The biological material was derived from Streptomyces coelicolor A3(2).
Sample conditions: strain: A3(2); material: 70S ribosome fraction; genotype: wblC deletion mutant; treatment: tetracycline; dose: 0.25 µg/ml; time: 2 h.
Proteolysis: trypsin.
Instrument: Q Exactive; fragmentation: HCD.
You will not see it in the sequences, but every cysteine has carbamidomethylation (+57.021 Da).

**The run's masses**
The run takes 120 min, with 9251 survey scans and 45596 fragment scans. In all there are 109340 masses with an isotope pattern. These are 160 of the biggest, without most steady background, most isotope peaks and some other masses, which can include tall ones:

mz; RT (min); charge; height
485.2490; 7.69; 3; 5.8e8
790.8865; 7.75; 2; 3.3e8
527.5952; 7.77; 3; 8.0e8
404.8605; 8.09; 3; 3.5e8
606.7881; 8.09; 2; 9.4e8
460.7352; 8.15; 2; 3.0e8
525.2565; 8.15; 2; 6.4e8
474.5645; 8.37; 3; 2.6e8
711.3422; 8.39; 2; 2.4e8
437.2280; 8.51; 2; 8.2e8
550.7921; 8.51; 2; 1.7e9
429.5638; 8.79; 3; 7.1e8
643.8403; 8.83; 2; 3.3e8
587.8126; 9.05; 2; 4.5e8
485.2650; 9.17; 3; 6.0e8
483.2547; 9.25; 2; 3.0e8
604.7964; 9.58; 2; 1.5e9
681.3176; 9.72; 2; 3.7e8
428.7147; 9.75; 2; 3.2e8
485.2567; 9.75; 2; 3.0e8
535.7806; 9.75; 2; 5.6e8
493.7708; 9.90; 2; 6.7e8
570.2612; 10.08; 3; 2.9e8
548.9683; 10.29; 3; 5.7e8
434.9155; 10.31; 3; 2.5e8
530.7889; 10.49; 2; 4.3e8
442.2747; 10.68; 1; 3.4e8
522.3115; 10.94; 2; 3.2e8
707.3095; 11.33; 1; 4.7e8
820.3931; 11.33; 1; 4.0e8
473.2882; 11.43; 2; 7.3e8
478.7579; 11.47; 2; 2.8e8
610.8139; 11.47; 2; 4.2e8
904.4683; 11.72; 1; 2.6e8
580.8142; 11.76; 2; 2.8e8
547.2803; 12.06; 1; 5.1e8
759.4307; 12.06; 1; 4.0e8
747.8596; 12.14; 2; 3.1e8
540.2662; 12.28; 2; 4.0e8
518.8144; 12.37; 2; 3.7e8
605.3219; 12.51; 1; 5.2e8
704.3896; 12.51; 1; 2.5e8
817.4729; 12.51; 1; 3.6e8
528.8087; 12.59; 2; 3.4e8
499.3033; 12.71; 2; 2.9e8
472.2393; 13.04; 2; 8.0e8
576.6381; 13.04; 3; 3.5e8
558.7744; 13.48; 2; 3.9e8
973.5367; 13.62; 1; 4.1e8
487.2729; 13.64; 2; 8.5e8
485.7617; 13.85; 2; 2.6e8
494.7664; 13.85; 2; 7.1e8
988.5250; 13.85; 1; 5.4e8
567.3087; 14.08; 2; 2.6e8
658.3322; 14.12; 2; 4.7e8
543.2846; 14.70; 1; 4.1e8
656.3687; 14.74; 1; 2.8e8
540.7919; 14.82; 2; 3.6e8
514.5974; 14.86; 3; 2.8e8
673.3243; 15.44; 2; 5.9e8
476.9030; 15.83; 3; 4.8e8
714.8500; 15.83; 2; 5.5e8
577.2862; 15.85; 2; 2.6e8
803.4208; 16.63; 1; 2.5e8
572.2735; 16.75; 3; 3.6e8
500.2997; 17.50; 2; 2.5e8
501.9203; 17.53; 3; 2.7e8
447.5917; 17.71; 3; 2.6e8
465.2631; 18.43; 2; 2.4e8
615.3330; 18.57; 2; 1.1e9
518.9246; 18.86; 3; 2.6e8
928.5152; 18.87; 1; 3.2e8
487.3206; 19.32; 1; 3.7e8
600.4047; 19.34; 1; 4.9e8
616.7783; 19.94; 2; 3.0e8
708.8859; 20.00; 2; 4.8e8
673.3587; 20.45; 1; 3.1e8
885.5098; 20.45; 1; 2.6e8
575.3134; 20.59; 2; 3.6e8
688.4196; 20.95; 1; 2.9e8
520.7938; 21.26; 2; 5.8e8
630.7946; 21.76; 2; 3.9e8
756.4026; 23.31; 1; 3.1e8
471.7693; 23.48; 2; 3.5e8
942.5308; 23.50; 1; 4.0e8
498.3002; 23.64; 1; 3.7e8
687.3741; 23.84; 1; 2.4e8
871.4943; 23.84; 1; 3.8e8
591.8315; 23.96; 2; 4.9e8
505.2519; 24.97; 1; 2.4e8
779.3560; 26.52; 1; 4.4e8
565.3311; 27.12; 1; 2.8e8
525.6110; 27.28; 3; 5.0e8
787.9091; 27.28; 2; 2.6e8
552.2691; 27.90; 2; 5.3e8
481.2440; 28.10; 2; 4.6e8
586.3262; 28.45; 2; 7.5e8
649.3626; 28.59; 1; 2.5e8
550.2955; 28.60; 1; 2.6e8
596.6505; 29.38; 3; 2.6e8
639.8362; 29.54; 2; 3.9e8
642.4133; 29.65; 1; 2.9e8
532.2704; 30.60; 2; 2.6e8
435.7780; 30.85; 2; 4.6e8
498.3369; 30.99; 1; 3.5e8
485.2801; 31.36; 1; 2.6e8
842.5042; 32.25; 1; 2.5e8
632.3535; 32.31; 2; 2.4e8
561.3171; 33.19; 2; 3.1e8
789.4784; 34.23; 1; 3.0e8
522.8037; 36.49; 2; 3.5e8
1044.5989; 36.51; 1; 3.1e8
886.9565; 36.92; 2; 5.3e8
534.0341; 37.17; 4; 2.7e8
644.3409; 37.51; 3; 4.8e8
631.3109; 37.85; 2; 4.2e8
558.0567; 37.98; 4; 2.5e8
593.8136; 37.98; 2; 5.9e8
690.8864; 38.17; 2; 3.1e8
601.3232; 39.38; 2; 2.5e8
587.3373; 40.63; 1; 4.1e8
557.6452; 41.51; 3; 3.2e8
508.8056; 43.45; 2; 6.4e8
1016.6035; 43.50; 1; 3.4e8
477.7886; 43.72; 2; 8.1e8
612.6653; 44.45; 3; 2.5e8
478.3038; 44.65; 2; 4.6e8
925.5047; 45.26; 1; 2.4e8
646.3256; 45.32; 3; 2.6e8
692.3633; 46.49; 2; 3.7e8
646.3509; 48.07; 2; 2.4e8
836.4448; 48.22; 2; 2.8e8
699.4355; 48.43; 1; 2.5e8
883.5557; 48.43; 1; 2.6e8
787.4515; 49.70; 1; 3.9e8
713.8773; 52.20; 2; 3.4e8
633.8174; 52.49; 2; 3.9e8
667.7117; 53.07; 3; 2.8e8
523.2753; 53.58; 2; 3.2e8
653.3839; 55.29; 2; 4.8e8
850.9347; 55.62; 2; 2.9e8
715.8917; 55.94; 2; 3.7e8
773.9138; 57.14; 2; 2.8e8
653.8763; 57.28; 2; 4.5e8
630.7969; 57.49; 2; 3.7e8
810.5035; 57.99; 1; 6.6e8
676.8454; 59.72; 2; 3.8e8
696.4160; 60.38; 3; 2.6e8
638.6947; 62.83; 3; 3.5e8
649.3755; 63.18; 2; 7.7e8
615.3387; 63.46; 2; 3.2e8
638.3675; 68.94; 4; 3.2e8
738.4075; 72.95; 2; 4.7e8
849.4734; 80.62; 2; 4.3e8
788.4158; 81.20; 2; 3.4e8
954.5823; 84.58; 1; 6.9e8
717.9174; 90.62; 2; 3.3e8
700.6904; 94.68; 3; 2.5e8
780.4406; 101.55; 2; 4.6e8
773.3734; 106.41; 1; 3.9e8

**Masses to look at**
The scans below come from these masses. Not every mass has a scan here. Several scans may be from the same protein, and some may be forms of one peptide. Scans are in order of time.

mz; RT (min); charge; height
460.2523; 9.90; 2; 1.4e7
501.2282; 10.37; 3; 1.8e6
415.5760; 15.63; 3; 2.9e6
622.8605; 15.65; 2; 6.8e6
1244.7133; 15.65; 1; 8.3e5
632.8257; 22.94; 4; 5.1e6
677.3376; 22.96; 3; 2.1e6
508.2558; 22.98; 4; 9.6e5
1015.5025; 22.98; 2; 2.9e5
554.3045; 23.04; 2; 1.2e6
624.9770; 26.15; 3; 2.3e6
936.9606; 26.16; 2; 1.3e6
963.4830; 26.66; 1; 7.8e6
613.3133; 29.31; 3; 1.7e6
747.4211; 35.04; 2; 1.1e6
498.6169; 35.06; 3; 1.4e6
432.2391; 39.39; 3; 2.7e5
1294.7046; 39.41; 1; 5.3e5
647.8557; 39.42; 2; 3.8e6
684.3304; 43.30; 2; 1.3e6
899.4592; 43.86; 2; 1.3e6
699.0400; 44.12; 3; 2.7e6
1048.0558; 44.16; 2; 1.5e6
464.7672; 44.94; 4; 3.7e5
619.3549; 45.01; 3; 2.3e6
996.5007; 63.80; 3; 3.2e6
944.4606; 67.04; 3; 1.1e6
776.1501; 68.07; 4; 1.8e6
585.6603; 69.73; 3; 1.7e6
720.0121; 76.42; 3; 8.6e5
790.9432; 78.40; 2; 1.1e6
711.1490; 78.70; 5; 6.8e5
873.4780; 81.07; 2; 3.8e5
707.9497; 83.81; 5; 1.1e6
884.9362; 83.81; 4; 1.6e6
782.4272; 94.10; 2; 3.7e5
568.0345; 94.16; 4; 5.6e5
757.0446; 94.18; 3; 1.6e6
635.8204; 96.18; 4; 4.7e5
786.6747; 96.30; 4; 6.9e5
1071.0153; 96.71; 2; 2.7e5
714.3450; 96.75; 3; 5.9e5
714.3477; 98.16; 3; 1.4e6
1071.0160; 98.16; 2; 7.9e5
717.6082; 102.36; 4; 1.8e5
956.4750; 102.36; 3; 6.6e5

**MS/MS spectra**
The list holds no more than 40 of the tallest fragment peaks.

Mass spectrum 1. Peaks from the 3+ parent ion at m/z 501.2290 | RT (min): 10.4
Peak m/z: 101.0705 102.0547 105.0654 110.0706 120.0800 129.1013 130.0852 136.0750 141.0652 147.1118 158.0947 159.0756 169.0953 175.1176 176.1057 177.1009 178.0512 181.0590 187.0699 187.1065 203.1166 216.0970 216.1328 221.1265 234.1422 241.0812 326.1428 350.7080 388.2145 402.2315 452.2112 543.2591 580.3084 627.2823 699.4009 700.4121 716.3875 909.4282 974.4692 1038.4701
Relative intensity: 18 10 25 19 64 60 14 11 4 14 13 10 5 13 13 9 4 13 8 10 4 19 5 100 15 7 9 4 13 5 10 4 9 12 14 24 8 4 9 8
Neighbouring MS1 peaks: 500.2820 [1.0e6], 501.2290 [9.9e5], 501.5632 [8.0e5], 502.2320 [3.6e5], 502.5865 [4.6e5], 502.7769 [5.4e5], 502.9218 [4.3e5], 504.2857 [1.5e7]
Assignment: TFSQEEAEKM[+15.9949]ASK (0.99)
Peak labels: {"147.1118": "y1 +K", "234.1422": "y2 +S", "452.2112": "y4 +M[+15.9949]A", "580.3084": "y5 +K", "909.4282": "y8 +EAE", "1038.4701": "y9 +E", "627.2823": "y11^2 +SQ", "129.1013": "y1-18", "130.0852": "y1-17", "216.1328": "y2-18", "388.2145": "y4-64", "716.3875": "y7-64", "974.4692": "y9-64", "221.1265": "a2", "141.0652": "int(AS-18)", "159.0756": "int(AS)", "216.0970": "int(SQ)", "101.0705": "Q immonium", "102.0547": "E immonium", "120.0800": "F immonium"}

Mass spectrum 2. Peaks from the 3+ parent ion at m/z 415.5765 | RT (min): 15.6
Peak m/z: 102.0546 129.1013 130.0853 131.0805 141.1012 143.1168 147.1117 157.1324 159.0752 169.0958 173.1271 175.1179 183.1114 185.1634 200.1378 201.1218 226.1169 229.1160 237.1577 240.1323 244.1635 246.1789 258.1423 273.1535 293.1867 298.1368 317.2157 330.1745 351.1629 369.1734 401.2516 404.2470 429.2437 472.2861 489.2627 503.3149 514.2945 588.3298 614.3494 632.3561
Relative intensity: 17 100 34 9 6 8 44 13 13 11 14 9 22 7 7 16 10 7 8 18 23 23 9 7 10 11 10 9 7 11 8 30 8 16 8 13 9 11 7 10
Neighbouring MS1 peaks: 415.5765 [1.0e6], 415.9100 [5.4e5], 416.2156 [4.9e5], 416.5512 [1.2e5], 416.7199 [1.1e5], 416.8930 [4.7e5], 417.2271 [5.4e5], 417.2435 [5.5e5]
Assignment: IAKGSGVEVSAVK (0.99)
Peak labels: {"147.1117": "y1 +K", "246.1789": "y2 +V", "317.2157": "y3 +A", "404.2470": "y4 +S", "503.3149": "y5 +V", "632.3561": "y6 +E", "514.2945": "b6", "129.1013": "y1-18", "130.0853": "y1-17", "614.3494": "y6-18", "157.1324": "a2", "240.1323": "int(VSA-18)", "258.1423": "int(VSA)", "273.1535": "int(KGS)", "330.1745": "int(KGSG)", "102.0546": "E immonium"}

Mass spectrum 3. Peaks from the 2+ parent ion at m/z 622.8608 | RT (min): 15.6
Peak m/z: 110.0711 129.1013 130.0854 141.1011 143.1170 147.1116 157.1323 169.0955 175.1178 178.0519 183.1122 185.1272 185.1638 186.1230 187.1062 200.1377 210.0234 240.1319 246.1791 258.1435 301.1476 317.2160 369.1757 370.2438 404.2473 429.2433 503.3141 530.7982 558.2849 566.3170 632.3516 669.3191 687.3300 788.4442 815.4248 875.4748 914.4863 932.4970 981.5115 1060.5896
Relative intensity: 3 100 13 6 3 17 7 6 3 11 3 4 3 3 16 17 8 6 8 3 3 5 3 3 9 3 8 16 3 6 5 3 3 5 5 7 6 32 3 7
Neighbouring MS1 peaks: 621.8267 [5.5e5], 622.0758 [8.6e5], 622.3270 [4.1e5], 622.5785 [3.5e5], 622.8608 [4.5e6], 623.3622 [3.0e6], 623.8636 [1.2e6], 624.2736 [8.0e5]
The same neutral mass as scan 2, in a different charge state and at about the same time. Shared peaks include scan 2's y1, y2, y3, y4, y5 and y6.
Assignment: IAKGSGVEVSAVK (0.99)
Peak labels: {"147.1116": "y1 +K", "246.1791": "y2 +V", "317.2160": "y3 +A", "404.2473": "y4 +S", "503.3141": "y5 +V", "632.3516": "y6 +E", "788.4442": "y8 +GV", "875.4748": "y9 +S", "932.4970": "y10 +G", "1060.5896": "y11 +K", "530.7982": "y11^2", "566.3170": "y12^2 +A", "185.1272": "b2 +IA", "370.2438": "b4 +KG", "129.1013": "y1-18", "130.0854": "y1-17", "914.4863": "y10-18", "157.1323": "a2", "169.0955": "int(VS-18)", "186.1230": "int(KG)", "187.1062": "int(VS)", "200.1377": "int(AK)", "240.1319": "int(VSA-18)", "258.1435": "int(VSA)", "301.1476": "int(GSGV)"}

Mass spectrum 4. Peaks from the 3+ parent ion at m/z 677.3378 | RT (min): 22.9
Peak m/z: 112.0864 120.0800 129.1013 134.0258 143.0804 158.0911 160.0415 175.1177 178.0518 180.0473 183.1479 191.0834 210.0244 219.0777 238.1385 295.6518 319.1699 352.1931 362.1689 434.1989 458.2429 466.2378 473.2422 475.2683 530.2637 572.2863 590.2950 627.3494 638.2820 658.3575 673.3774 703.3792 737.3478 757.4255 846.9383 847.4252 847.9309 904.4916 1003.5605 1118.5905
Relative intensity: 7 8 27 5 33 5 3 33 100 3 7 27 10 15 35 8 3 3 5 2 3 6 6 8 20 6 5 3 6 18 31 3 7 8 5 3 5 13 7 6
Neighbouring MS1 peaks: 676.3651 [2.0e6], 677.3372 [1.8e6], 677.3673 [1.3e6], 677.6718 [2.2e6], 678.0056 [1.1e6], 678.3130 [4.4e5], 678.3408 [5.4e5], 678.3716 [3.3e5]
Assignment: SMTPGERQEPTIIN[+0.9840]GSRR (0.90)
Peak labels: {"175.1177": "y1 +R", "475.2683": "y4 +GSR", "238.1385": "y4^2", "590.2950": "y5 +N[+0.9840]", "295.6518": "y5^2", "703.3792": "y6 +I", "352.1931": "y6^2", "219.0777": "b2 +SM", "158.0911": "y1-17", "458.2429": "y4-17", "572.2863": "y5-18", "846.9383": "y15-18^2", "847.4252": "y15-17^2", "191.0834": "a2", "112.0864": "R-17 immonium", "847.9309": "y15-17^2 iso1"}

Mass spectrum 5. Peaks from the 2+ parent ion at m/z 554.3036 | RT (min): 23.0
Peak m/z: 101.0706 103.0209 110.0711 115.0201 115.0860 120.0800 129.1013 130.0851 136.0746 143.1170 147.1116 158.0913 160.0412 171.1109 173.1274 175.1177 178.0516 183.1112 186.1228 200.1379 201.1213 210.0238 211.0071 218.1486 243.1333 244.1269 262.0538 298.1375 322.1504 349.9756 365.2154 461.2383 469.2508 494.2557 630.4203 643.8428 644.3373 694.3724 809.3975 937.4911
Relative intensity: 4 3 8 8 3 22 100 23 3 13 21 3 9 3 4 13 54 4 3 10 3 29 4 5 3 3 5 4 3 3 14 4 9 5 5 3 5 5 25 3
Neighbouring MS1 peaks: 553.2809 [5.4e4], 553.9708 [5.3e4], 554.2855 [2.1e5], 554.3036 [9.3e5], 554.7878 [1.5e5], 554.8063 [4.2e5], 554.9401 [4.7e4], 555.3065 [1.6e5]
Assignment: VAKDSIEFAK (0.99)
Peak labels: {"147.1116": "y1 +K", "218.1486": "y2 +A", "365.2154": "y3 +F", "494.2557": "y4 +E", "694.3724": "y6 +SI", "809.3975": "y7 +D", "937.4911": "y8 +K", "469.2508": "y8^2", "171.1109": "b2 +VA", "129.1013": "y1-18", "130.0851": "y1-17", "200.1379": "y2-18", "201.1213": "y2-17", "143.1170": "a2", "461.2383": "int(IEFA)", "120.0800": "F immonium"}

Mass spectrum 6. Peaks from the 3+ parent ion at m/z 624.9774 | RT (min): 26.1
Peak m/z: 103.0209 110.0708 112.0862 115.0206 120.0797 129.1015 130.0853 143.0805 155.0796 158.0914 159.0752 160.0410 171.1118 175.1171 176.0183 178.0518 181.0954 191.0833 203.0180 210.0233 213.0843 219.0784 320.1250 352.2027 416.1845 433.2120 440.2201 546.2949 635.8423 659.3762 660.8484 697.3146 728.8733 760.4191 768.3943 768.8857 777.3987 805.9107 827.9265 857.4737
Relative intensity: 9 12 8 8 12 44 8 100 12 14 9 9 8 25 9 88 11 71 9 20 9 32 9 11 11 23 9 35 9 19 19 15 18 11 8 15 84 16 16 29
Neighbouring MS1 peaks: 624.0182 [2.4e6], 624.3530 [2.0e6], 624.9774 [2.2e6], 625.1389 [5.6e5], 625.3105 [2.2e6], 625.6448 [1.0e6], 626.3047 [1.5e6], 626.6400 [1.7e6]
Relative to scan 4, this peptide measures about 157.08 Da lighter. Shared peaks include that scan's b2 and y1. Moved by the same mass: scan 4's y5 to 433.2120 (y4 here), y6 to 546.2949 (y5 here).
Assignment: SMTPGERQEPTIINGSR (0.99)
Peak labels: {"175.1171": "y1 +R", "433.2120": "y4 +NGS", "546.2949": "y5 +I", "659.3762": "y6 +I", "760.4191": "y7 +T", "857.4737": "y8 +P", "635.8423": "y11^2 +RQE", "728.8733": "y13^2 +GE", "777.3987": "y14^2 +P", "827.9265": "y15^2 +T", "219.0784": "b2 +SM", "320.1250": "b3 +T", "158.0914": "y1-17", "416.1845": "y4-17", "768.3943": "y14-18^2", "191.0833": "a2", "155.0796": "int(PG)", "440.2201": "int(PGER)", "112.0862": "R-17 immonium"}

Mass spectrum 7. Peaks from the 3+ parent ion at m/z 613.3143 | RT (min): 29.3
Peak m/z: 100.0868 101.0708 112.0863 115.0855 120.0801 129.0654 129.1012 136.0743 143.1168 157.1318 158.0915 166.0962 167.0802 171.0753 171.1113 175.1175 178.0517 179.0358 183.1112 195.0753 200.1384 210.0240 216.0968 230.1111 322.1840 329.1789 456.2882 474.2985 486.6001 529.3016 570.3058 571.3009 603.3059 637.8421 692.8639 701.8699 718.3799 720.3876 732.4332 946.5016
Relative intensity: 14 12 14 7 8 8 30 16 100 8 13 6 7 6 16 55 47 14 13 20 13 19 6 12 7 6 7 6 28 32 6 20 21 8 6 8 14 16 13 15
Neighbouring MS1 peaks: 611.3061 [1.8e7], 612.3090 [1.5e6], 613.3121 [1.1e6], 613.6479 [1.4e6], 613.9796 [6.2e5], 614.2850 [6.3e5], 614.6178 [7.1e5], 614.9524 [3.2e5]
Assignment: unknown

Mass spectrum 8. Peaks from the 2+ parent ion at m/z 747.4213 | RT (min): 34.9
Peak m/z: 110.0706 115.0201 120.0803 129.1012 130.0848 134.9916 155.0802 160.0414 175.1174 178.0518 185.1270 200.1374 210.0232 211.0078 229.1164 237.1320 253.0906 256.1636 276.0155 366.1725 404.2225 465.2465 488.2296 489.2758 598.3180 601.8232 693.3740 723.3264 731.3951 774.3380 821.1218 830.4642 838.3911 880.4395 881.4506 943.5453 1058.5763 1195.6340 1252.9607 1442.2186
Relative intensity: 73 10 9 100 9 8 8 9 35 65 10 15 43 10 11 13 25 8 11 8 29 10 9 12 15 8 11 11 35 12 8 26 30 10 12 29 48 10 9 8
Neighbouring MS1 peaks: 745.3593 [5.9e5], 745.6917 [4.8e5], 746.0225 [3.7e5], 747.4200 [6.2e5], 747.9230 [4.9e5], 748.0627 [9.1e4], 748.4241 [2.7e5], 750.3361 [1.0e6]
Assignment: AKVHDLVIVDTAGR (0.98)
Peak labels: {"175.1174": "y1 +R", "404.2225": "y4 +TAG", "731.3951": "y7 +IVD", "830.4642": "y8 +V", "943.5453": "y9 +L", "1058.5763": "y10 +D", "1195.6340": "y11 +H", "598.3180": "y11^2", "200.1374": "b2 +AK", "366.1725": "int(HDL)", "110.0706": "H immonium"}

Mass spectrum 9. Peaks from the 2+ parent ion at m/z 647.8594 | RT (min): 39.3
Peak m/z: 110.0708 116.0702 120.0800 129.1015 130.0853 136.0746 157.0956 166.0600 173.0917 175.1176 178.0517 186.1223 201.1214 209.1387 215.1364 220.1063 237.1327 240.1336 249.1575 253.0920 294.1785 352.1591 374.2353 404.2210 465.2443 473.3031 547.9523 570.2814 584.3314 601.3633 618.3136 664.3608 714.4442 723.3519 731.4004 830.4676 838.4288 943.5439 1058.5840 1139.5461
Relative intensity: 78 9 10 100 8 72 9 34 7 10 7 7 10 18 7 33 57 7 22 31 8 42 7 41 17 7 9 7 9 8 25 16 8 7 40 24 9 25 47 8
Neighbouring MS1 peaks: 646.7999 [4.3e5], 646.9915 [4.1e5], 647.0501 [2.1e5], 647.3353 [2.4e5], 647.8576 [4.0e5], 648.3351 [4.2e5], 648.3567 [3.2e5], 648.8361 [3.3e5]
Compared with scan 8, the neutral mass is about 199.12 Da lighter. Shared peaks include that scan's y1, y4, y7, y8, y9 and y10.
Assignment: VHDLVIVDTAGR (0.90)
Peak labels: {"175.1176": "y1 +R", "404.2210": "y4 +TAG", "618.3136": "y6 +VD", "731.4004": "y7 +I", "830.4676": "y8 +V", "943.5439": "y9 +L", "1058.5840": "y10 +D", "237.1327": "b2 +VH", "352.1591": "b3 +D", "465.2443": "b4 +L", "209.1387": "a2", "173.0917": "int(TA)", "253.0920": "int(HD)", "110.0708": "H immonium"}

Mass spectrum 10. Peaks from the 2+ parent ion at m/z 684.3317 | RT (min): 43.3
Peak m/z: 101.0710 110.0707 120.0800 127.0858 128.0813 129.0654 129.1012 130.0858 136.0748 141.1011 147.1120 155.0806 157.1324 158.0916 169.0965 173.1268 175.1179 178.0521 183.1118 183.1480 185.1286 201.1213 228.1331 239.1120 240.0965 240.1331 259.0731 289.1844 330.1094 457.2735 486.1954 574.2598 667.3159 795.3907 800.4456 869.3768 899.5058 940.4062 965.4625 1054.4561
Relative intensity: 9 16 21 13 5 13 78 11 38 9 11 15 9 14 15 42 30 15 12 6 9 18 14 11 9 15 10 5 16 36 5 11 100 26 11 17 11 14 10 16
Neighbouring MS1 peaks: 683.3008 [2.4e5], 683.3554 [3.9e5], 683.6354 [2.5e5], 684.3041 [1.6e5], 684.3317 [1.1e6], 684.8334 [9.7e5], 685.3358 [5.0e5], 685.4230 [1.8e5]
Assignment: LSLNASDPTMYR (0.98)
Peak labels: {"175.1179": "y1 +R", "667.3159": "y5", "869.3768": "y7 +SD", "940.4062": "y8 +A", "1054.4561": "y9 +N", "201.1213": "b2 +LS", "158.0916": "y1-17", "183.1118": "b2-18", "173.1268": "a2", "228.1331": "int(LN)", "136.0748": "Y immonium"}

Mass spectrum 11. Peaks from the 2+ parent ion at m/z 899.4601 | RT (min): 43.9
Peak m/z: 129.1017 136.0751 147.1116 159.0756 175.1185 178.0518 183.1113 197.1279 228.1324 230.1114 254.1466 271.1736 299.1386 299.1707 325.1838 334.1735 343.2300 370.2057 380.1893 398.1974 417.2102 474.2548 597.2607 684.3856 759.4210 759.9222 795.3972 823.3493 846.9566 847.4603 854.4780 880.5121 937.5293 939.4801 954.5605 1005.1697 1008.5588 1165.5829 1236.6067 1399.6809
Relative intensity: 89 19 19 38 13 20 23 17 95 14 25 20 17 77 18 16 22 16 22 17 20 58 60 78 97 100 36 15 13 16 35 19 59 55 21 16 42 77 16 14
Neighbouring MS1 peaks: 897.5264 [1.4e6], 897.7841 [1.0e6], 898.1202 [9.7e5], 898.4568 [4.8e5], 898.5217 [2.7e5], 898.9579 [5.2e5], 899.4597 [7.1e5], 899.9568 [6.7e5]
Assignment: AGVAVYAPEPGNGVGDPVK via the M+1 peak (0.90)
Peak labels: {"147.1116": "y1 +K", "343.2300": "y3 +PV", "939.4801": "y10", "1165.5829": "y12 +PE", "1236.6067": "y13 +A", "1399.6809": "y14 +Y", "228.1324": "b3 +AGV", "299.1707": "b4 +A", "129.1017": "y1-18", "271.1736": "a4", "334.1735": "int(AVY)", "136.0751": "Y immonium"}

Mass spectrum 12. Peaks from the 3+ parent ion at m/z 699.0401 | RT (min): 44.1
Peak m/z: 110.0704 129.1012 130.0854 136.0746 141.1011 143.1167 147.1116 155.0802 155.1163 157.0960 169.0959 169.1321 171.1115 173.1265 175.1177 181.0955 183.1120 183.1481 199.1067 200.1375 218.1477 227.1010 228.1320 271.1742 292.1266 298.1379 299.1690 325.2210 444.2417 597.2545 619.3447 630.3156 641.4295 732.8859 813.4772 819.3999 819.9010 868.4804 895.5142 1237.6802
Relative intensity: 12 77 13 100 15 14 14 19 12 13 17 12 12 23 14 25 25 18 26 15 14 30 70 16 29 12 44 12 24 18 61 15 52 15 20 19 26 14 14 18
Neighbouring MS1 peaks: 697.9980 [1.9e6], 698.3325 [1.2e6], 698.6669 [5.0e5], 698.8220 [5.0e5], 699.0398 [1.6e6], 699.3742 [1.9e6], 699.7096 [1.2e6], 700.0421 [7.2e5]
Assignment: AGVAVYAPEPGNGVGDPVKVAK (0.90)
Peak labels: {"147.1116": "y1 +K", "218.1477": "y2 +A", "641.4295": "y6", "813.4772": "y8 +GD", "1237.6802": "y13", "619.3447": "y13^2", "228.1320": "b3 +AGV", "299.1690": "b4 +A", "129.1012": "y1-18", "130.0854": "y1-17", "895.5142": "y9-17", "200.1375": "a3", "271.1742": "a4", "141.1011": "int(AP-28)", "143.1167": "int(VA-28)", "155.0802": "int(PG)", "157.0960": "int(GV)", "169.0959": "int(AP)", "171.1115": "int(VA)", "199.1067": "int(PE-28)", "227.1010": "int(PE)", "298.1379": "int(APE)", "325.2210": "int(PVK)", "136.0746": "Y immonium"}

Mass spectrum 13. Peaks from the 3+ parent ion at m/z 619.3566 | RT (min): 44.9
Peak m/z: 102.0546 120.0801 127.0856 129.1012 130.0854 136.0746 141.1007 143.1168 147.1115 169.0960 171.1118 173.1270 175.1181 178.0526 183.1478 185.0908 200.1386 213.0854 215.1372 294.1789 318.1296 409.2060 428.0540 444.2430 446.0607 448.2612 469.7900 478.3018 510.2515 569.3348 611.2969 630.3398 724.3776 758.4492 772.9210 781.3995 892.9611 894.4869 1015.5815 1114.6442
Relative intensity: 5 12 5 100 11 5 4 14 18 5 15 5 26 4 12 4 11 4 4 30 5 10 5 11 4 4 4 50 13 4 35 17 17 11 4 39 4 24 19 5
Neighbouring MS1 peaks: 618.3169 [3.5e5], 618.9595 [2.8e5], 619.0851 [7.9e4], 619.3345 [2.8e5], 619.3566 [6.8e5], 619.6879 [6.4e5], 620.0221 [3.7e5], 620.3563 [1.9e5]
Compared with scan 2, the neutral mass is about 611.34 Da heavier. Moved by the same mass: scan 2's y1 to 758.4492 (y6 here), y4 to 1015.5815 (y9 here), y5 to 1114.6442 (y10 here).
Assignment: IAKGSGVEVSAVKNLVER (0.60)
Peak labels: {"175.1181": "y1 +R", "758.4492": "y6", "1015.5815": "y9 +SAV", "1114.6442": "y10 +V", "102.0546": "E immonium"}

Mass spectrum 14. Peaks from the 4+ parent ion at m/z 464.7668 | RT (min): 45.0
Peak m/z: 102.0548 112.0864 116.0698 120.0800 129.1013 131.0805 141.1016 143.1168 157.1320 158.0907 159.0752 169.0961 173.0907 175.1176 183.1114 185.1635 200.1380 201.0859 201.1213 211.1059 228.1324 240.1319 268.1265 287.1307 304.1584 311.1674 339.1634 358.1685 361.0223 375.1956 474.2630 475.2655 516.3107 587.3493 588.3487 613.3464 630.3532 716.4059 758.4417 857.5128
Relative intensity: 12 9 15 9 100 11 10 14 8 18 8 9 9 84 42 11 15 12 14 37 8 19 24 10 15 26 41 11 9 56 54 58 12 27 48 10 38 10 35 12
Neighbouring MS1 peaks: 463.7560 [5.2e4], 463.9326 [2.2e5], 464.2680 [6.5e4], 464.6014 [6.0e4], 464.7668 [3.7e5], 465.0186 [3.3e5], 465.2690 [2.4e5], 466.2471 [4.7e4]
Assignment: IAKGSGVEVSAVKNLVER (0.90)
Peak labels: {"175.1176": "y1 +R", "304.1584": "y2 +E", "516.3107": "y4 +LV", "630.3532": "y5 +N", "758.4417": "y6 +K", "857.5128": "y7 +V", "158.0907": "y1-17", "287.1307": "y2-17", "613.3464": "y11-18^2", "157.1320": "a2", "102.0548": "E immonium", "112.0864": "R-17 immonium"}

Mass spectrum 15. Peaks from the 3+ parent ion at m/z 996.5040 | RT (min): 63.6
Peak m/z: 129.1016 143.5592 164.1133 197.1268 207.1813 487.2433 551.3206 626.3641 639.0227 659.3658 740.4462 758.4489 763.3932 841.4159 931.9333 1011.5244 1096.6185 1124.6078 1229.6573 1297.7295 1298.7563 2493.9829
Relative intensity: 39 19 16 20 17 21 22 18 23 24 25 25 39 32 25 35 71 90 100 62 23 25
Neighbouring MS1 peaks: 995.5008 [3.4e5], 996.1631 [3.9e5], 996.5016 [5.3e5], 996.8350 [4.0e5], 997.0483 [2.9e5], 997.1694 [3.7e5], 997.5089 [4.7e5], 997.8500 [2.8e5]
Assignment: RAAAAQSGGALGLPQQGGQDFELPDEFKK via the M+1 peak (0.60)
Peak labels: {"551.3206": "y4", "763.3932": "y6 +PD", "931.9333": "y16^2", "841.4159": "b10", "1011.5244": "b12 +LG", "1124.6078": "b13 +L", "129.1016": "y1-18", "1096.6185": "a13"}

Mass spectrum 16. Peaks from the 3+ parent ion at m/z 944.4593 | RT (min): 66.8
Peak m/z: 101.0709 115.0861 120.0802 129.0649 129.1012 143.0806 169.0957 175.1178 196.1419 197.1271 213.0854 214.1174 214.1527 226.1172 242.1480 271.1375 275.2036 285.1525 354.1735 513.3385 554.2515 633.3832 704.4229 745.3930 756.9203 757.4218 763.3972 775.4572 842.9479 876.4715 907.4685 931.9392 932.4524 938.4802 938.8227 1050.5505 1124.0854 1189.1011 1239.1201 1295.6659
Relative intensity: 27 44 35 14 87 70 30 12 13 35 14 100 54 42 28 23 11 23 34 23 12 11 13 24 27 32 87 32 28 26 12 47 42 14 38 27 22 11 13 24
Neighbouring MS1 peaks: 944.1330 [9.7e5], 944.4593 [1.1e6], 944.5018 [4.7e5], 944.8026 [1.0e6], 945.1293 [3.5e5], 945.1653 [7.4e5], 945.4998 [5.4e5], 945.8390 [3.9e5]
Assignment: AAAAQ[+0.9840]SGGALGLPQQGGQDFELPDEFKK (0.65) or AAAAQSGGALGLPQQGGQDFELPDEFKK via the M+1 peak (0.15)
Peak labels (first sequence): {"275.2036": "y2 +KK", "763.3972": "y6", "876.4715": "y7 +L", "931.9392": "y16^2", "143.0806": "b2 +AA", "214.1174": "b3 +A", "285.1525": "b4 +A", "129.1012": "y1-18", "745.3930": "y6-18", "115.0861": "a2", "242.1480": "int(GAL)", "354.1735": "int(PQQ)", "101.0709": "Q immonium", "120.0802": "F immonium"}

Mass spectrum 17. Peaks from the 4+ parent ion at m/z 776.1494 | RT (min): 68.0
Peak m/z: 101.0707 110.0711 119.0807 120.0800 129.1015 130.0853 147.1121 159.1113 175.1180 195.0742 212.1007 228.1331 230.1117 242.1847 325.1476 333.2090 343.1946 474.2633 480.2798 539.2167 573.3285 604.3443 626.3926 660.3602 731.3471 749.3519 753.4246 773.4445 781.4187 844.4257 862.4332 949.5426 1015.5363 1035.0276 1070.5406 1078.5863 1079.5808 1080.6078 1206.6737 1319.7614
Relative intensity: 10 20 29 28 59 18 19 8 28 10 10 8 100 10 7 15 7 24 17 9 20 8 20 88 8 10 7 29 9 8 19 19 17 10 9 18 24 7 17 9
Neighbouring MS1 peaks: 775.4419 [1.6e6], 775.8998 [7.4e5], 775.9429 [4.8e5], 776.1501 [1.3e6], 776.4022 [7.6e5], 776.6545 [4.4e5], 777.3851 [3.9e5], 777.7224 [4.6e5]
Assignment: EQGHSPLLVACDLQRPNAVNQLSVVAER via the M+1 peak (0.90)
Peak labels: {"175.1180": "y1 +R", "474.2633": "y4 +VAE", "573.3285": "y5 +V", "660.3602": "y6 +S", "773.4445": "y7 +L", "1015.5363": "y9 +NQ", "1035.0276": "y18^2", "1070.5406": "y19^2 +A", "539.2167": "b5", "749.3519": "b7 +PL", "862.4332": "b8 +L", "731.3471": "b7-18", "844.4257": "b8-18", "230.1117": "a2", "212.1007": "int(PN)", "101.0707": "Q immonium", "110.0711": "H immonium"}

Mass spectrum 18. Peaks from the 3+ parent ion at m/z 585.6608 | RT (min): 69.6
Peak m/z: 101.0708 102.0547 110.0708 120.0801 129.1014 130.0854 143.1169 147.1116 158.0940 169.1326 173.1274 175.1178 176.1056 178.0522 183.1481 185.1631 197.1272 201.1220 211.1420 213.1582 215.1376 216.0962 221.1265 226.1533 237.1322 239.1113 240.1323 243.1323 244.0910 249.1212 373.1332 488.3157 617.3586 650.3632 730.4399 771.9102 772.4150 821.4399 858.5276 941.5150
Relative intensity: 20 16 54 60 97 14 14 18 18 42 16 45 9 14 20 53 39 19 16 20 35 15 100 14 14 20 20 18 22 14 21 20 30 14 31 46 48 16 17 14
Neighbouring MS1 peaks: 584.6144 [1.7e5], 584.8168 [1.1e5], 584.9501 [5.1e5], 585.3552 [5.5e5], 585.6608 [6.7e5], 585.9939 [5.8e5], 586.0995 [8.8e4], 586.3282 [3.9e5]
Assignment: IVNEELVGILGGETRR (0.90)
Peak labels: {"175.1178": "y1 +R", "650.3632": "y12^2", "771.9102": "y14^2 +NE", "821.4399": "y15^2 +V", "213.1582": "b2 +IV", "941.5150": "y9-17", "185.1631": "a2", "102.0547": "E immonium", "772.4150": "y14^2 iso1"}

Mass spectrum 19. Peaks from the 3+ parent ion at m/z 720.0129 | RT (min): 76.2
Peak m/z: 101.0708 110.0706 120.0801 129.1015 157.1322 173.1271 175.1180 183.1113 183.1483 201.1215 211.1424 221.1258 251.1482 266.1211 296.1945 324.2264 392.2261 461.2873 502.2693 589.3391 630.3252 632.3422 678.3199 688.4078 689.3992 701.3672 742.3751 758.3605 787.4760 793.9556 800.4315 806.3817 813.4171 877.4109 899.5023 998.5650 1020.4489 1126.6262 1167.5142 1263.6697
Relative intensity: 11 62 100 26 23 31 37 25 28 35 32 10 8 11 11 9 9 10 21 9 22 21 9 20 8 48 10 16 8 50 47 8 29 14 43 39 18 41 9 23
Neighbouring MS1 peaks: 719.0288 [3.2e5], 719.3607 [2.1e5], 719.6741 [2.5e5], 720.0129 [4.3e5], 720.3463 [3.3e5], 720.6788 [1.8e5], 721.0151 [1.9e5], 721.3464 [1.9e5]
Assignment: KGQDFTLDDFLAQM[+15.9949]EQVR via the M+1 peak (0.90)
Peak labels: {"175.1180": "y1 +R", "678.3199": "y5", "806.3817": "y6 +Q", "877.4109": "y7 +A", "1020.4489": "b9", "1167.5142": "b10 +F", "742.3751": "y6-64", "813.4171": "y7-64", "101.0708": "Q immonium", "120.0801": "F immonium"}

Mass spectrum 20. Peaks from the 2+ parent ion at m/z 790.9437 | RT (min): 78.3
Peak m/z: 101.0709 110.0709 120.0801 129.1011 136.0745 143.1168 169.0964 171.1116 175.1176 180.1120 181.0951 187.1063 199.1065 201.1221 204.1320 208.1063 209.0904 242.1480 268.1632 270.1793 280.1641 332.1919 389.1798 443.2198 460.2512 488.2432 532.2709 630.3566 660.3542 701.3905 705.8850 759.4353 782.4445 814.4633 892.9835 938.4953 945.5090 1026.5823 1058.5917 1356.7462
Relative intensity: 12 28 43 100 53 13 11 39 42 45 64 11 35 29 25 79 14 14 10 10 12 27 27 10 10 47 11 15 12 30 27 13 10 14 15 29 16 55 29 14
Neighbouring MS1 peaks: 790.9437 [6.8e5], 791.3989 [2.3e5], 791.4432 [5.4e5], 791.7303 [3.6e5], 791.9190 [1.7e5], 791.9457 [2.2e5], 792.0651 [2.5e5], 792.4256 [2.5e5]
Assignment: QPPTVIMLAGLQGAGK (0.99)
Peak labels: {"204.1320": "y2 +GK", "332.1919": "y4 +GA", "460.2512": "y5 +Q", "630.3566": "y7 +GL", "701.3905": "y8 +A", "814.4633": "y9 +L", "945.5090": "y10 +M", "1058.5917": "y11 +I", "129.1011": "y1-18", "187.1063": "y2-17", "443.2198": "y5-17", "208.1063": "b2-18", "209.0904": "b2-17", "101.0709": "a1", "782.4445": "prec-17^2", "242.1480": "int(LAG)"}

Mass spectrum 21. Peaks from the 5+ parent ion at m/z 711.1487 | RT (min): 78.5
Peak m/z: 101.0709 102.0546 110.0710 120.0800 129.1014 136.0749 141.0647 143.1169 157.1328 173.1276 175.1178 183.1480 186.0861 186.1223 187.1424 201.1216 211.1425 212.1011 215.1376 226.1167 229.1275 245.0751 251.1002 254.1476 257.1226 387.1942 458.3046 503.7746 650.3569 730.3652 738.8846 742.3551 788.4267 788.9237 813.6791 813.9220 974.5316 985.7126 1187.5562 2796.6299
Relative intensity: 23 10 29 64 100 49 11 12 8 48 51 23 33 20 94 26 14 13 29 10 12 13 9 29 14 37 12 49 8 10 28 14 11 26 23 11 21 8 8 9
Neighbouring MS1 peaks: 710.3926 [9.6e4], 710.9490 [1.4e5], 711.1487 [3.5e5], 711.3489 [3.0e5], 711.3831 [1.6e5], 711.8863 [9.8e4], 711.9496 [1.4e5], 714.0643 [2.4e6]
Assignment: GGAALSIASVTGKPIM[+15.9949]FASNGEKLDDFDAFHPDR via the M+1 peak (0.55)
Peak labels: {"175.1178": "y1 +R", "387.1942": "y3 +PD", "742.3551": "y6 +AFH", "186.0861": "b3 +GGA", "257.1226": "b4 +A", "229.1275": "a4", "102.0546": "E immonium", "110.0710": "H immonium", "120.0800": "F immonium"}

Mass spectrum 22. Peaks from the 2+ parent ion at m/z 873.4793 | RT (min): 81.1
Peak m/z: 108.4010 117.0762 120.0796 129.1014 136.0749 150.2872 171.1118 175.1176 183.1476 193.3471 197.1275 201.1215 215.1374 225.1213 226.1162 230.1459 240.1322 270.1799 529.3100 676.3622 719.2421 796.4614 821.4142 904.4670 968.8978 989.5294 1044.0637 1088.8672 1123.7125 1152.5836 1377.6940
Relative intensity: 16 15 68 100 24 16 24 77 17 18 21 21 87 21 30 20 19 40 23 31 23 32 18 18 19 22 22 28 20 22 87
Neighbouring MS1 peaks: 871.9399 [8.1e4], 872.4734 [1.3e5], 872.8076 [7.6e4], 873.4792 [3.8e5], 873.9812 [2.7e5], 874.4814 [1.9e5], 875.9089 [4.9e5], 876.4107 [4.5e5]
Assignment: LGVVPQEAYLFPGTVR (0.90)
Peak labels: {"175.1176": "y1 +R", "529.3100": "y5", "676.3622": "y6 +F", "1152.5836": "y10", "1377.6940": "y12 +PQ", "171.1118": "b2 +LG", "270.1799": "b3 +V", "120.0796": "F immonium", "136.0749": "Y immonium"}

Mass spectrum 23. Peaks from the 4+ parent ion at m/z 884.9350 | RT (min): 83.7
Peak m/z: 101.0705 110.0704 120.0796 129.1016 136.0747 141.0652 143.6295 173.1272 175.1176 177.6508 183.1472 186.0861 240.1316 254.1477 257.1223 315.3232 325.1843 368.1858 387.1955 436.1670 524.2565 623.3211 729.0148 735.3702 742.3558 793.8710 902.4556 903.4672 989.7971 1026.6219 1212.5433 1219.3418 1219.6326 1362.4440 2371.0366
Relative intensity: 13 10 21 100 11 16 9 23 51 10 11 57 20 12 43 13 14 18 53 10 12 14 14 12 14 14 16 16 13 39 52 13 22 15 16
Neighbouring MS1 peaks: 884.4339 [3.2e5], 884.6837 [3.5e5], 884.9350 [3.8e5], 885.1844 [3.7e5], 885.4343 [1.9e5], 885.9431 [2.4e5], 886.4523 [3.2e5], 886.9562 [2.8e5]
Assignment: GGAALSIASVTGKPIMFASNGEKLDDFDAFHPDR via the M+2 peak (0.55) or GGAALSIASVTGKPIMFASN[+0.9840]GEKLDDFDAFHPDR via the M+1 peak (0.05)
The extra dalton could be deamidation or an isotope peak.
Peak labels (first sequence): {"175.1176": "y1 +R", "387.1955": "y3 +PD", "524.2565": "y4 +H", "742.3558": "y6 +AF", "186.0861": "b3 +GGA", "257.1223": "b4 +A", "110.0704": "H immonium", "120.0796": "F immonium"}

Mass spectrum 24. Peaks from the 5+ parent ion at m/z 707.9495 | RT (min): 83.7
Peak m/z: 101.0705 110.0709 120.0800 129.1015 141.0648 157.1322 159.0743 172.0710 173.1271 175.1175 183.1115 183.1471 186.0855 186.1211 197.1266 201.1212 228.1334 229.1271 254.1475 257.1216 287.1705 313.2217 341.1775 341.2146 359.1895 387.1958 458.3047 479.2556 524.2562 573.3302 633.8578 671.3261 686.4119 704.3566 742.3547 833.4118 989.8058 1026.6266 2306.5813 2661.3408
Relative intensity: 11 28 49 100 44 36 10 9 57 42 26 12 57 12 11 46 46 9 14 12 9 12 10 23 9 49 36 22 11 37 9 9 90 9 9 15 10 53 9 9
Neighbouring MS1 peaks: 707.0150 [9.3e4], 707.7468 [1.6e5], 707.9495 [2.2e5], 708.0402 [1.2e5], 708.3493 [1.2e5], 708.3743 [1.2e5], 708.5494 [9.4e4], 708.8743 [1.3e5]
Assignment: GGAALSIASVTGKPIMFASNGEKLDDFDAFHPDR via the M+1 peak (0.55)
Peak labels: {"175.1175": "y1 +R", "387.1958": "y3 +PD", "524.2562": "y4 +H", "671.3261": "y5 +F", "742.3547": "y6 +A", "186.0855": "b3 +GGA", "257.1216": "b4 +A", "2661.3408": "b27-17", "229.1271": "a4", "287.1705": "int(TGK)", "359.1895": "int(SIAS)", "110.0709": "H immonium", "120.0800": "F immonium"}

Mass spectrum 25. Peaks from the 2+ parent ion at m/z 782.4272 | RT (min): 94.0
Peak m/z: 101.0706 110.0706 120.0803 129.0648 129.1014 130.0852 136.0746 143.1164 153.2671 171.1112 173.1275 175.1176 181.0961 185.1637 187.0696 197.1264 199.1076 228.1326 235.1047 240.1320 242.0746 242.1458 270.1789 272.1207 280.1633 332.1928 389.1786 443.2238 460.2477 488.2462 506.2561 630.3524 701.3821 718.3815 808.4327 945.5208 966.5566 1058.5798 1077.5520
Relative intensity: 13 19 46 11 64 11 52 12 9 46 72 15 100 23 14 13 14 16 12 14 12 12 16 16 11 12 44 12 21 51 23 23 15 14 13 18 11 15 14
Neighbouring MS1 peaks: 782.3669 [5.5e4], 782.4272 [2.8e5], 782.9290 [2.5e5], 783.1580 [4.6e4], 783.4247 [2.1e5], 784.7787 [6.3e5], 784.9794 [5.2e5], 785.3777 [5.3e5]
Compared with scan 20, the neutral mass is about 17.03 Da lighter. The peaks in common include that scan's y4, y5, y7, y8, y10 and y11.
Assignment: [-17.0265]-QPPTVIMLAGLQGAGK (0.90)
Peak labels: {"332.1928": "y4", "460.2477": "y5 +Q", "630.3524": "y7 +GL", "701.3821": "y8 +A", "945.5208": "y10 +ML", "1058.5798": "y11 +I", "506.2561": "b5", "129.1014": "y1-18", "130.0852": "y1-17", "443.2238": "y5-17", "389.1786": "b4-18", "488.2462": "b5-18", "181.0961": "a2", "242.1458": "int(LAG)", "101.0706": "Q immonium"}

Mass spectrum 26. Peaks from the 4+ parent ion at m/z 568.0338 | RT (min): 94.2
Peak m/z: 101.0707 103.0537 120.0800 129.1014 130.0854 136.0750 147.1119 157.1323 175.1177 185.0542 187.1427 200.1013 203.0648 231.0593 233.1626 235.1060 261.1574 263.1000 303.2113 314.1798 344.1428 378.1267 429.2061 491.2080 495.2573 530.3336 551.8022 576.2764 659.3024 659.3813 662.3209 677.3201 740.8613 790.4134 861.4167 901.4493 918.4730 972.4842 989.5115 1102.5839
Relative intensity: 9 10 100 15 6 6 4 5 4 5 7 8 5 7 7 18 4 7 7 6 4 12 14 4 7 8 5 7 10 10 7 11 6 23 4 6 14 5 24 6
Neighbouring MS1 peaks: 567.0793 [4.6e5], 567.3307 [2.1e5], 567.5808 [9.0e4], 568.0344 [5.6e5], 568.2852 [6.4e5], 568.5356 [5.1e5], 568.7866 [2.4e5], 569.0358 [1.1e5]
Assignment: KGQDFTLDDFLAQMEQVRK (0.99)
Peak labels: {"147.1119": "y1 +K", "303.2113": "y2 +R", "530.3336": "y4 +QV", "659.3813": "y5 +E", "918.4730": "y7 +QM", "989.5115": "y8 +A", "495.2573": "y8^2", "1102.5839": "y9 +L", "551.8022": "y9^2", "314.1798": "b3 +KGQ", "429.2061": "b4 +D", "576.2764": "b5 +F", "677.3201": "b6 +T", "790.4134": "b7 +L", "129.1014": "y1-18", "130.0854": "y1-17", "901.4493": "y7-17", "972.4842": "y8-17", "659.3024": "b6-18", "200.1013": "int(AQ)", "203.0648": "int(DD-28)", "231.0593": "int(DD)", "233.1626": "int(FL-28)", "235.1060": "int(DF-28)", "261.1574": "int(FL)", "263.1000": "int(DF)", "344.1428": "int(LDD)", "378.1267": "int(DDF)", "491.2080": "int(LDDF)", "101.0707": "Q immonium", "120.0800": "F immonium"}

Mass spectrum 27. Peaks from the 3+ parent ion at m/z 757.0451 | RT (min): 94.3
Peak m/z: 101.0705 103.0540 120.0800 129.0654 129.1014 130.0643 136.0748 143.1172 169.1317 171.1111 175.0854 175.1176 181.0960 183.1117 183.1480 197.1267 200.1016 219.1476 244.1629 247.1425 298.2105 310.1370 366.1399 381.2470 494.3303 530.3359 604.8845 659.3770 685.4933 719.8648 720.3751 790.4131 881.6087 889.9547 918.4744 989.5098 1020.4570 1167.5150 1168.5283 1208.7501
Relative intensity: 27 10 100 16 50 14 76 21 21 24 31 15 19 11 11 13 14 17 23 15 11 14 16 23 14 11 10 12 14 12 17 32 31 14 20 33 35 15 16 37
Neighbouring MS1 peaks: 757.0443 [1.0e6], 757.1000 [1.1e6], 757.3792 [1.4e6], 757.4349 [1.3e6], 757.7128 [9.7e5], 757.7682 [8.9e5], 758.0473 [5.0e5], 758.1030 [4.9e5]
The same neutral mass as scan 26, in a different charge state and at about the same time. The peaks in common include that scan's y4, y5, y7 and y8.
Assignment: KGQDFTLDDFLAQMEQVRK (0.90)
Peak labels: {"530.3359": "y4", "659.3770": "y5 +E", "918.4744": "y7 +QM", "989.5098": "y8 +A", "1020.4570": "b9", "1167.5150": "b10 +F", "129.1014": "y1-18", "101.0705": "Q immonium", "120.0800": "F immonium", "1168.5283": "b10 iso1"}

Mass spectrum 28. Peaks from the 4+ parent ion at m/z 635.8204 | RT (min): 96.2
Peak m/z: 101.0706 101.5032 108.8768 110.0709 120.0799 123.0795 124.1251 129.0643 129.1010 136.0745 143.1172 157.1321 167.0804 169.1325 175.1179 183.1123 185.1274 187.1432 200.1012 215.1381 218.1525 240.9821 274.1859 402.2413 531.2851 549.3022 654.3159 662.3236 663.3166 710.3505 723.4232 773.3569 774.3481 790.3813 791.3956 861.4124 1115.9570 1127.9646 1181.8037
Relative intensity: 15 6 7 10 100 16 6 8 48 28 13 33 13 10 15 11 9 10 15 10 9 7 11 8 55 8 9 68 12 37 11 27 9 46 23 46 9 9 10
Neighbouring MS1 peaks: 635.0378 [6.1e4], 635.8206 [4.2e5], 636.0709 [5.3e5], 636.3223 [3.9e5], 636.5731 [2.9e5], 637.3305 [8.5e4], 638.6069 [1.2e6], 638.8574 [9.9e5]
Assignment: LASKKGQDFTLDDFLAQMEQVR (0.90)
Peak labels: {"175.1179": "y1 +R", "274.1859": "y2 +V", "402.2413": "y3 +Q", "531.2851": "y4 +E", "662.3236": "y5 +M", "790.3813": "y6 +Q", "861.4124": "y7 +A", "185.1274": "b2 +LA", "710.3505": "b13^2", "773.3569": "y6-17", "157.1321": "a2", "187.1432": "int(TL-28)", "200.1012": "int(AQ)", "215.1381": "int(TL)", "101.0706": "Q immonium", "120.0799": "F immonium"}

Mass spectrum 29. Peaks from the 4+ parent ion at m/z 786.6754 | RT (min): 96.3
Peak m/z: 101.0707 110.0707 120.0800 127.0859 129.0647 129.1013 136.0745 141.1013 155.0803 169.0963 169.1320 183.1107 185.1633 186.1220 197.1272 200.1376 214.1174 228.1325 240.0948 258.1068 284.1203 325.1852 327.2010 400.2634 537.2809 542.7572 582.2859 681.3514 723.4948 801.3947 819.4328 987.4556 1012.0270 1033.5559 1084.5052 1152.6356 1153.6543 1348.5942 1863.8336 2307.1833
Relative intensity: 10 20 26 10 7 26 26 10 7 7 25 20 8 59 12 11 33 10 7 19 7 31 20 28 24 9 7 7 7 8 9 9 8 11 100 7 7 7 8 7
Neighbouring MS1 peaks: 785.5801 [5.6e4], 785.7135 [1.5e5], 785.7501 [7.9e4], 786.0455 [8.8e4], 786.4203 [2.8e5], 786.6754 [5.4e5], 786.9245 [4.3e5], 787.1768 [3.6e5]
Assignment: NVLVDIGKLEAILPVQEQVPGETYPHGAR via the M+1 peak (0.60)
Peak labels: {"537.2809": "y5", "801.3947": "y7 +TY", "987.4556": "y9 +GE", "1084.5052": "y10 +P", "542.7572": "y10^2", "214.1174": "b2 +NV", "327.2010": "b3 +L", "186.1220": "a2", "127.0859": "int(PG-28)", "129.0647": "int(GA)", "155.0803": "int(PG)", "169.1320": "int(PV-28)", "197.1272": "int(PV)", "200.1376": "int(VQ-28)", "228.1325": "int(VQ)", "240.0948": "int(QE-18)", "258.1068": "int(QE)", "284.1203": "int(PGE)", "325.1852": "int(PVQ)", "582.2859": "int(PVQEQ)", "681.3514": "int(PVQEQV)", "101.0707": "Q immonium", "110.0707": "H immonium", "136.0745": "Y immonium"}

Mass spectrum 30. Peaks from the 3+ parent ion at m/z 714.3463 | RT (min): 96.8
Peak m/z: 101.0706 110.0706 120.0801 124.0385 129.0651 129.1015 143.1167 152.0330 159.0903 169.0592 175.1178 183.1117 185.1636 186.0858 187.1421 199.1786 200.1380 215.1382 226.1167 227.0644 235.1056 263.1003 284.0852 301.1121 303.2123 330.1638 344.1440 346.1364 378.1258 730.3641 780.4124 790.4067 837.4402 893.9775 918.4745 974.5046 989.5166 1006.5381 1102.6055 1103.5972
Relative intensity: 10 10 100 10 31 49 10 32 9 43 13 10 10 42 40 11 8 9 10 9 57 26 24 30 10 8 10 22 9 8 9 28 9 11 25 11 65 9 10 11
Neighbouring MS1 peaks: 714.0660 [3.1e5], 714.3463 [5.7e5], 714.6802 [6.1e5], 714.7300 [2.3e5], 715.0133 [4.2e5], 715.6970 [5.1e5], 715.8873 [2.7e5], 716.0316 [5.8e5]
Against scan 26, this peptide measures about 128.09 Da lighter. The peaks in common include that scan's y2, y7, y8 and y9. Shifted by that mass: scan 26's b3 to 186.0858 (b2 here), b4 to 301.1121 (b3 here).
Assignment: GQDFTLDDFLAQMEQVRK (0.90)
Peak labels: {"303.2123": "y2 +RK", "790.4067": "y6", "918.4745": "y7 +Q", "989.5166": "y8 +A", "1102.6055": "y9 +L", "186.0858": "b2 +GQ", "301.1121": "b3 +D", "129.1015": "y1-18", "169.0592": "b2-17", "284.0852": "b3-17", "187.1421": "int(TL-28)", "215.1382": "int(TL)", "235.1056": "int(DF-28)", "263.1003": "int(DF)", "330.1638": "int(TLD)", "344.1440": "int(LDD)", "378.1258": "int(DDF)", "101.0706": "Q immonium", "120.0801": "F immonium"}

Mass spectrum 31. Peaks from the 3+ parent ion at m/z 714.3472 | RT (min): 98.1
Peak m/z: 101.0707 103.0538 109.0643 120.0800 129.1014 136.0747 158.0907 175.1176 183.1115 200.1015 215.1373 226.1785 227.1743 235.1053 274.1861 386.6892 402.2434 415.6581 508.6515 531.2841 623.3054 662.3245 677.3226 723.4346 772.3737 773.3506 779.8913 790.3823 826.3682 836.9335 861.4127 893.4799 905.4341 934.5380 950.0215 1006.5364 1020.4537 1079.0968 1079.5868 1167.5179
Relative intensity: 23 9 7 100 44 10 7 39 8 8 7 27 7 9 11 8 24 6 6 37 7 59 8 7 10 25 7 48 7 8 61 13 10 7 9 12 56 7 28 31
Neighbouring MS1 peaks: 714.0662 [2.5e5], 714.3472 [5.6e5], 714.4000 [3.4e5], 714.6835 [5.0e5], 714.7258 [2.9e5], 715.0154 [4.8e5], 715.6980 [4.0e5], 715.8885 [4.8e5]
Compared with scan 26, the neutral mass is about 128.09 Da lighter. Recurring here: that scan's b6. Moved by the same mass: that scan's y4 to 402.2434 (y3 here), y5 to 531.2841 (y4 here), y7 to 790.3823 (y6 here), y8 to 861.4127 (y7 here).
Assignment: KGQDFTLDDFLAQMEQVR (0.99)
Peak labels: {"175.1176": "y1 +R", "274.1861": "y2 +V", "402.2434": "y3 +Q", "531.2841": "y4 +E", "662.3245": "y5 +M", "790.3823": "y6 +Q", "861.4127": "y7 +A", "677.3226": "b6", "905.4341": "b8 +LD", "1020.4537": "b9 +D", "1167.5179": "b10 +F", "158.0907": "y1-17", "772.3737": "y6-18", "773.3506": "y6-17", "386.6892": "y6-18^2", "200.1015": "int(AQ)", "215.1373": "int(TL)", "101.0707": "Q immonium", "120.0800": "F immonium"}

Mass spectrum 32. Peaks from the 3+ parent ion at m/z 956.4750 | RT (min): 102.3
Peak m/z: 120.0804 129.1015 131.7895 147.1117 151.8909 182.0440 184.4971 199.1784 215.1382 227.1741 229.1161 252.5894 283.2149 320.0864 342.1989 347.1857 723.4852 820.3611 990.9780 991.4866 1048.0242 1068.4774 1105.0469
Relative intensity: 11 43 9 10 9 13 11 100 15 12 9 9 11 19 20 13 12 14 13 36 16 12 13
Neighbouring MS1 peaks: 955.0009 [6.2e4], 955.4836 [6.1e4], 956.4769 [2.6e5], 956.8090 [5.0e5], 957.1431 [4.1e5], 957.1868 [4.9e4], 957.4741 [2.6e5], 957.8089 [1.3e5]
Assignment: ILDM[+15.9949]GDLLTLIEQAEKTFSQEEAEK (0.90)
Peak labels: {"147.1117": "y1 +K", "347.1857": "y3 +AE", "820.3611": "y7", "1068.4774": "y9 +TF", "990.9780": "y17^2", "227.1741": "b2 +IL", "342.1989": "b3 +D", "129.1015": "y1-18", "199.1784": "a2", "215.1382": "int(LT)", "229.1161": "int(LD)", "320.0864": "int(DM[+15.9949]G)", "120.0804": "F immonium"}

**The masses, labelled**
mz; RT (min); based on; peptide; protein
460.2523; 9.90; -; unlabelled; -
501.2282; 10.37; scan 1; TFSQEEAEKM[+15.9949]ASK; ffh
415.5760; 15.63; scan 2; IAKGSGVEVSAVK; ffh
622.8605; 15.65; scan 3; IAKGSGVEVSAVK; ffh
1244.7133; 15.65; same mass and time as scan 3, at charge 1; IAKGSGVEVSAVK; ffh
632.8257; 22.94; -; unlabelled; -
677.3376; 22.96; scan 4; SMTPGERQEPTIIN[+0.9840]GSRR; ffh
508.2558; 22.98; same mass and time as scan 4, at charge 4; SMTPGERQEPTIIN[+0.9840]GSRR; ffh
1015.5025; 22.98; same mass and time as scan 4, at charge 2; SMTPGERQEPTIIN[+0.9840]GSRR; ffh
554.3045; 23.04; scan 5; VAKDSIEFAK; ffh
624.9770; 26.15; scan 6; SMTPGERQEPTIINGSR; ffh
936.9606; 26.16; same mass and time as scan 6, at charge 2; SMTPGERQEPTIINGSR; ffh
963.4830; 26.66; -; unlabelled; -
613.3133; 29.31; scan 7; unlabelled; -
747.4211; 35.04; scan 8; AKVHDLVIVDTAGR; ffh
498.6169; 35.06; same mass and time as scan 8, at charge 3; AKVHDLVIVDTAGR; ffh
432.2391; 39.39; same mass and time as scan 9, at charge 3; VHDLVIVDTAGR; ffh
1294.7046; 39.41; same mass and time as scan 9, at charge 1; VHDLVIVDTAGR; ffh
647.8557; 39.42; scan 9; VHDLVIVDTAGR; ffh
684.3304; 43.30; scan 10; LSLNASDPTMYR; Secreted protein (O69974)
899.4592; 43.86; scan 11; AGVAVYAPEPGNGVGDPVK via the M+1 peak; ffh
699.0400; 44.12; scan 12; AGVAVYAPEPGNGVGDPVKVAK; ffh
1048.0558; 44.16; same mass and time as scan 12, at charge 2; AGVAVYAPEPGNGVGDPVKVAK; ffh
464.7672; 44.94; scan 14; IAKGSGVEVSAVKNLVER; ffh
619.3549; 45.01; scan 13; IAKGSGVEVSAVKNLVER (uncertain); ffh, if the peptide is right
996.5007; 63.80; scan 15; RAAAAQSGGALGLPQQGGQDFELPDEFKK via the M+1 peak (uncertain); ffh, if the peptide is right
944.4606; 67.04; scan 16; AAAAQ[+0.9840]SGGALGLPQQGGQDFELPDEFKK (uncertain); ffh, if the peptide is right
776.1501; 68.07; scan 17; EQGHSPLLVACDLQRPNAVNQLSVVAER via the M+1 peak; ffh
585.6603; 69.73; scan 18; IVNEELVGILGGETRR; ffh
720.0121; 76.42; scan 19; KGQDFTLDDFLAQM[+15.9949]EQVR via the M+1 peak; ffh
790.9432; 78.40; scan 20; QPPTVIMLAGLQGAGK; ffh
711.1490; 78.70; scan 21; GGAALSIASVTGKPIM[+15.9949]FASNGEKLDDFDAFHPDR via the M+1 peak (uncertain); ffh, if the peptide is right
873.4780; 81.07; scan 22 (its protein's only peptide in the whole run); LGVVPQEAYLFPGTVR; ABC transporter protein, ATP-binding component (Q9RDG5) (rests on one peptide)
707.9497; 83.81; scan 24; GGAALSIASVTGKPIMFASNGEKLDDFDAFHPDR via the M+1 peak (uncertain); ffh, if the peptide is right
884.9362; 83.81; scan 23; GGAALSIASVTGKPIMFASNGEKLDDFDAFHPDR via the M+2 peak (uncertain); ffh, if the peptide is right
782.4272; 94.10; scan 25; [-17.0265]-QPPTVIMLAGLQGAGK; ffh
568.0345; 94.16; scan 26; KGQDFTLDDFLAQMEQVRK; ffh
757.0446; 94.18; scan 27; KGQDFTLDDFLAQMEQVRK; ffh
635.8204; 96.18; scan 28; LASKKGQDFTLDDFLAQMEQVR; ffh
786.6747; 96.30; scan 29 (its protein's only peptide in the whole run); NVLVDIGKLEAILPVQEQVPGETYPHGAR via the M+1 peak (uncertain); nusA, if the peptide is right (rests on one peptide)
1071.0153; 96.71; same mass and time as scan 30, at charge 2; GQDFTLDDFLAQMEQVRK; ffh
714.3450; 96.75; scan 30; GQDFTLDDFLAQMEQVRK; ffh
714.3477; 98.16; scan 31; KGQDFTLDDFLAQMEQVR; ffh
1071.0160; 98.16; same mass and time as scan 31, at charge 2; KGQDFTLDDFLAQMEQVR; ffh
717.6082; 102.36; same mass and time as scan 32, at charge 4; ILDM[+15.9949]GDLLTLIEQAEKTFSQEEAEK; ffh
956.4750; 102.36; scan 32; ILDM[+15.9949]GDLLTLIEQAEKTFSQEEAEK; ffh

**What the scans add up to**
- Scans 1, 2, 3, 4, 5, 6, 8, 9, 11, 12, 14, 17, 18, 19, 20, 25, 26, 27, 28, 30, 31 and 32: 18 peptides of Signal recognition particle protein (ffh, O69874). These scans cover residues 111-126, 132-147, 160-230, 330-381, 419-436 and 439-456 of its 550 residues. Scans 13, 15, 16, 21, 23 and 24 may belong here too.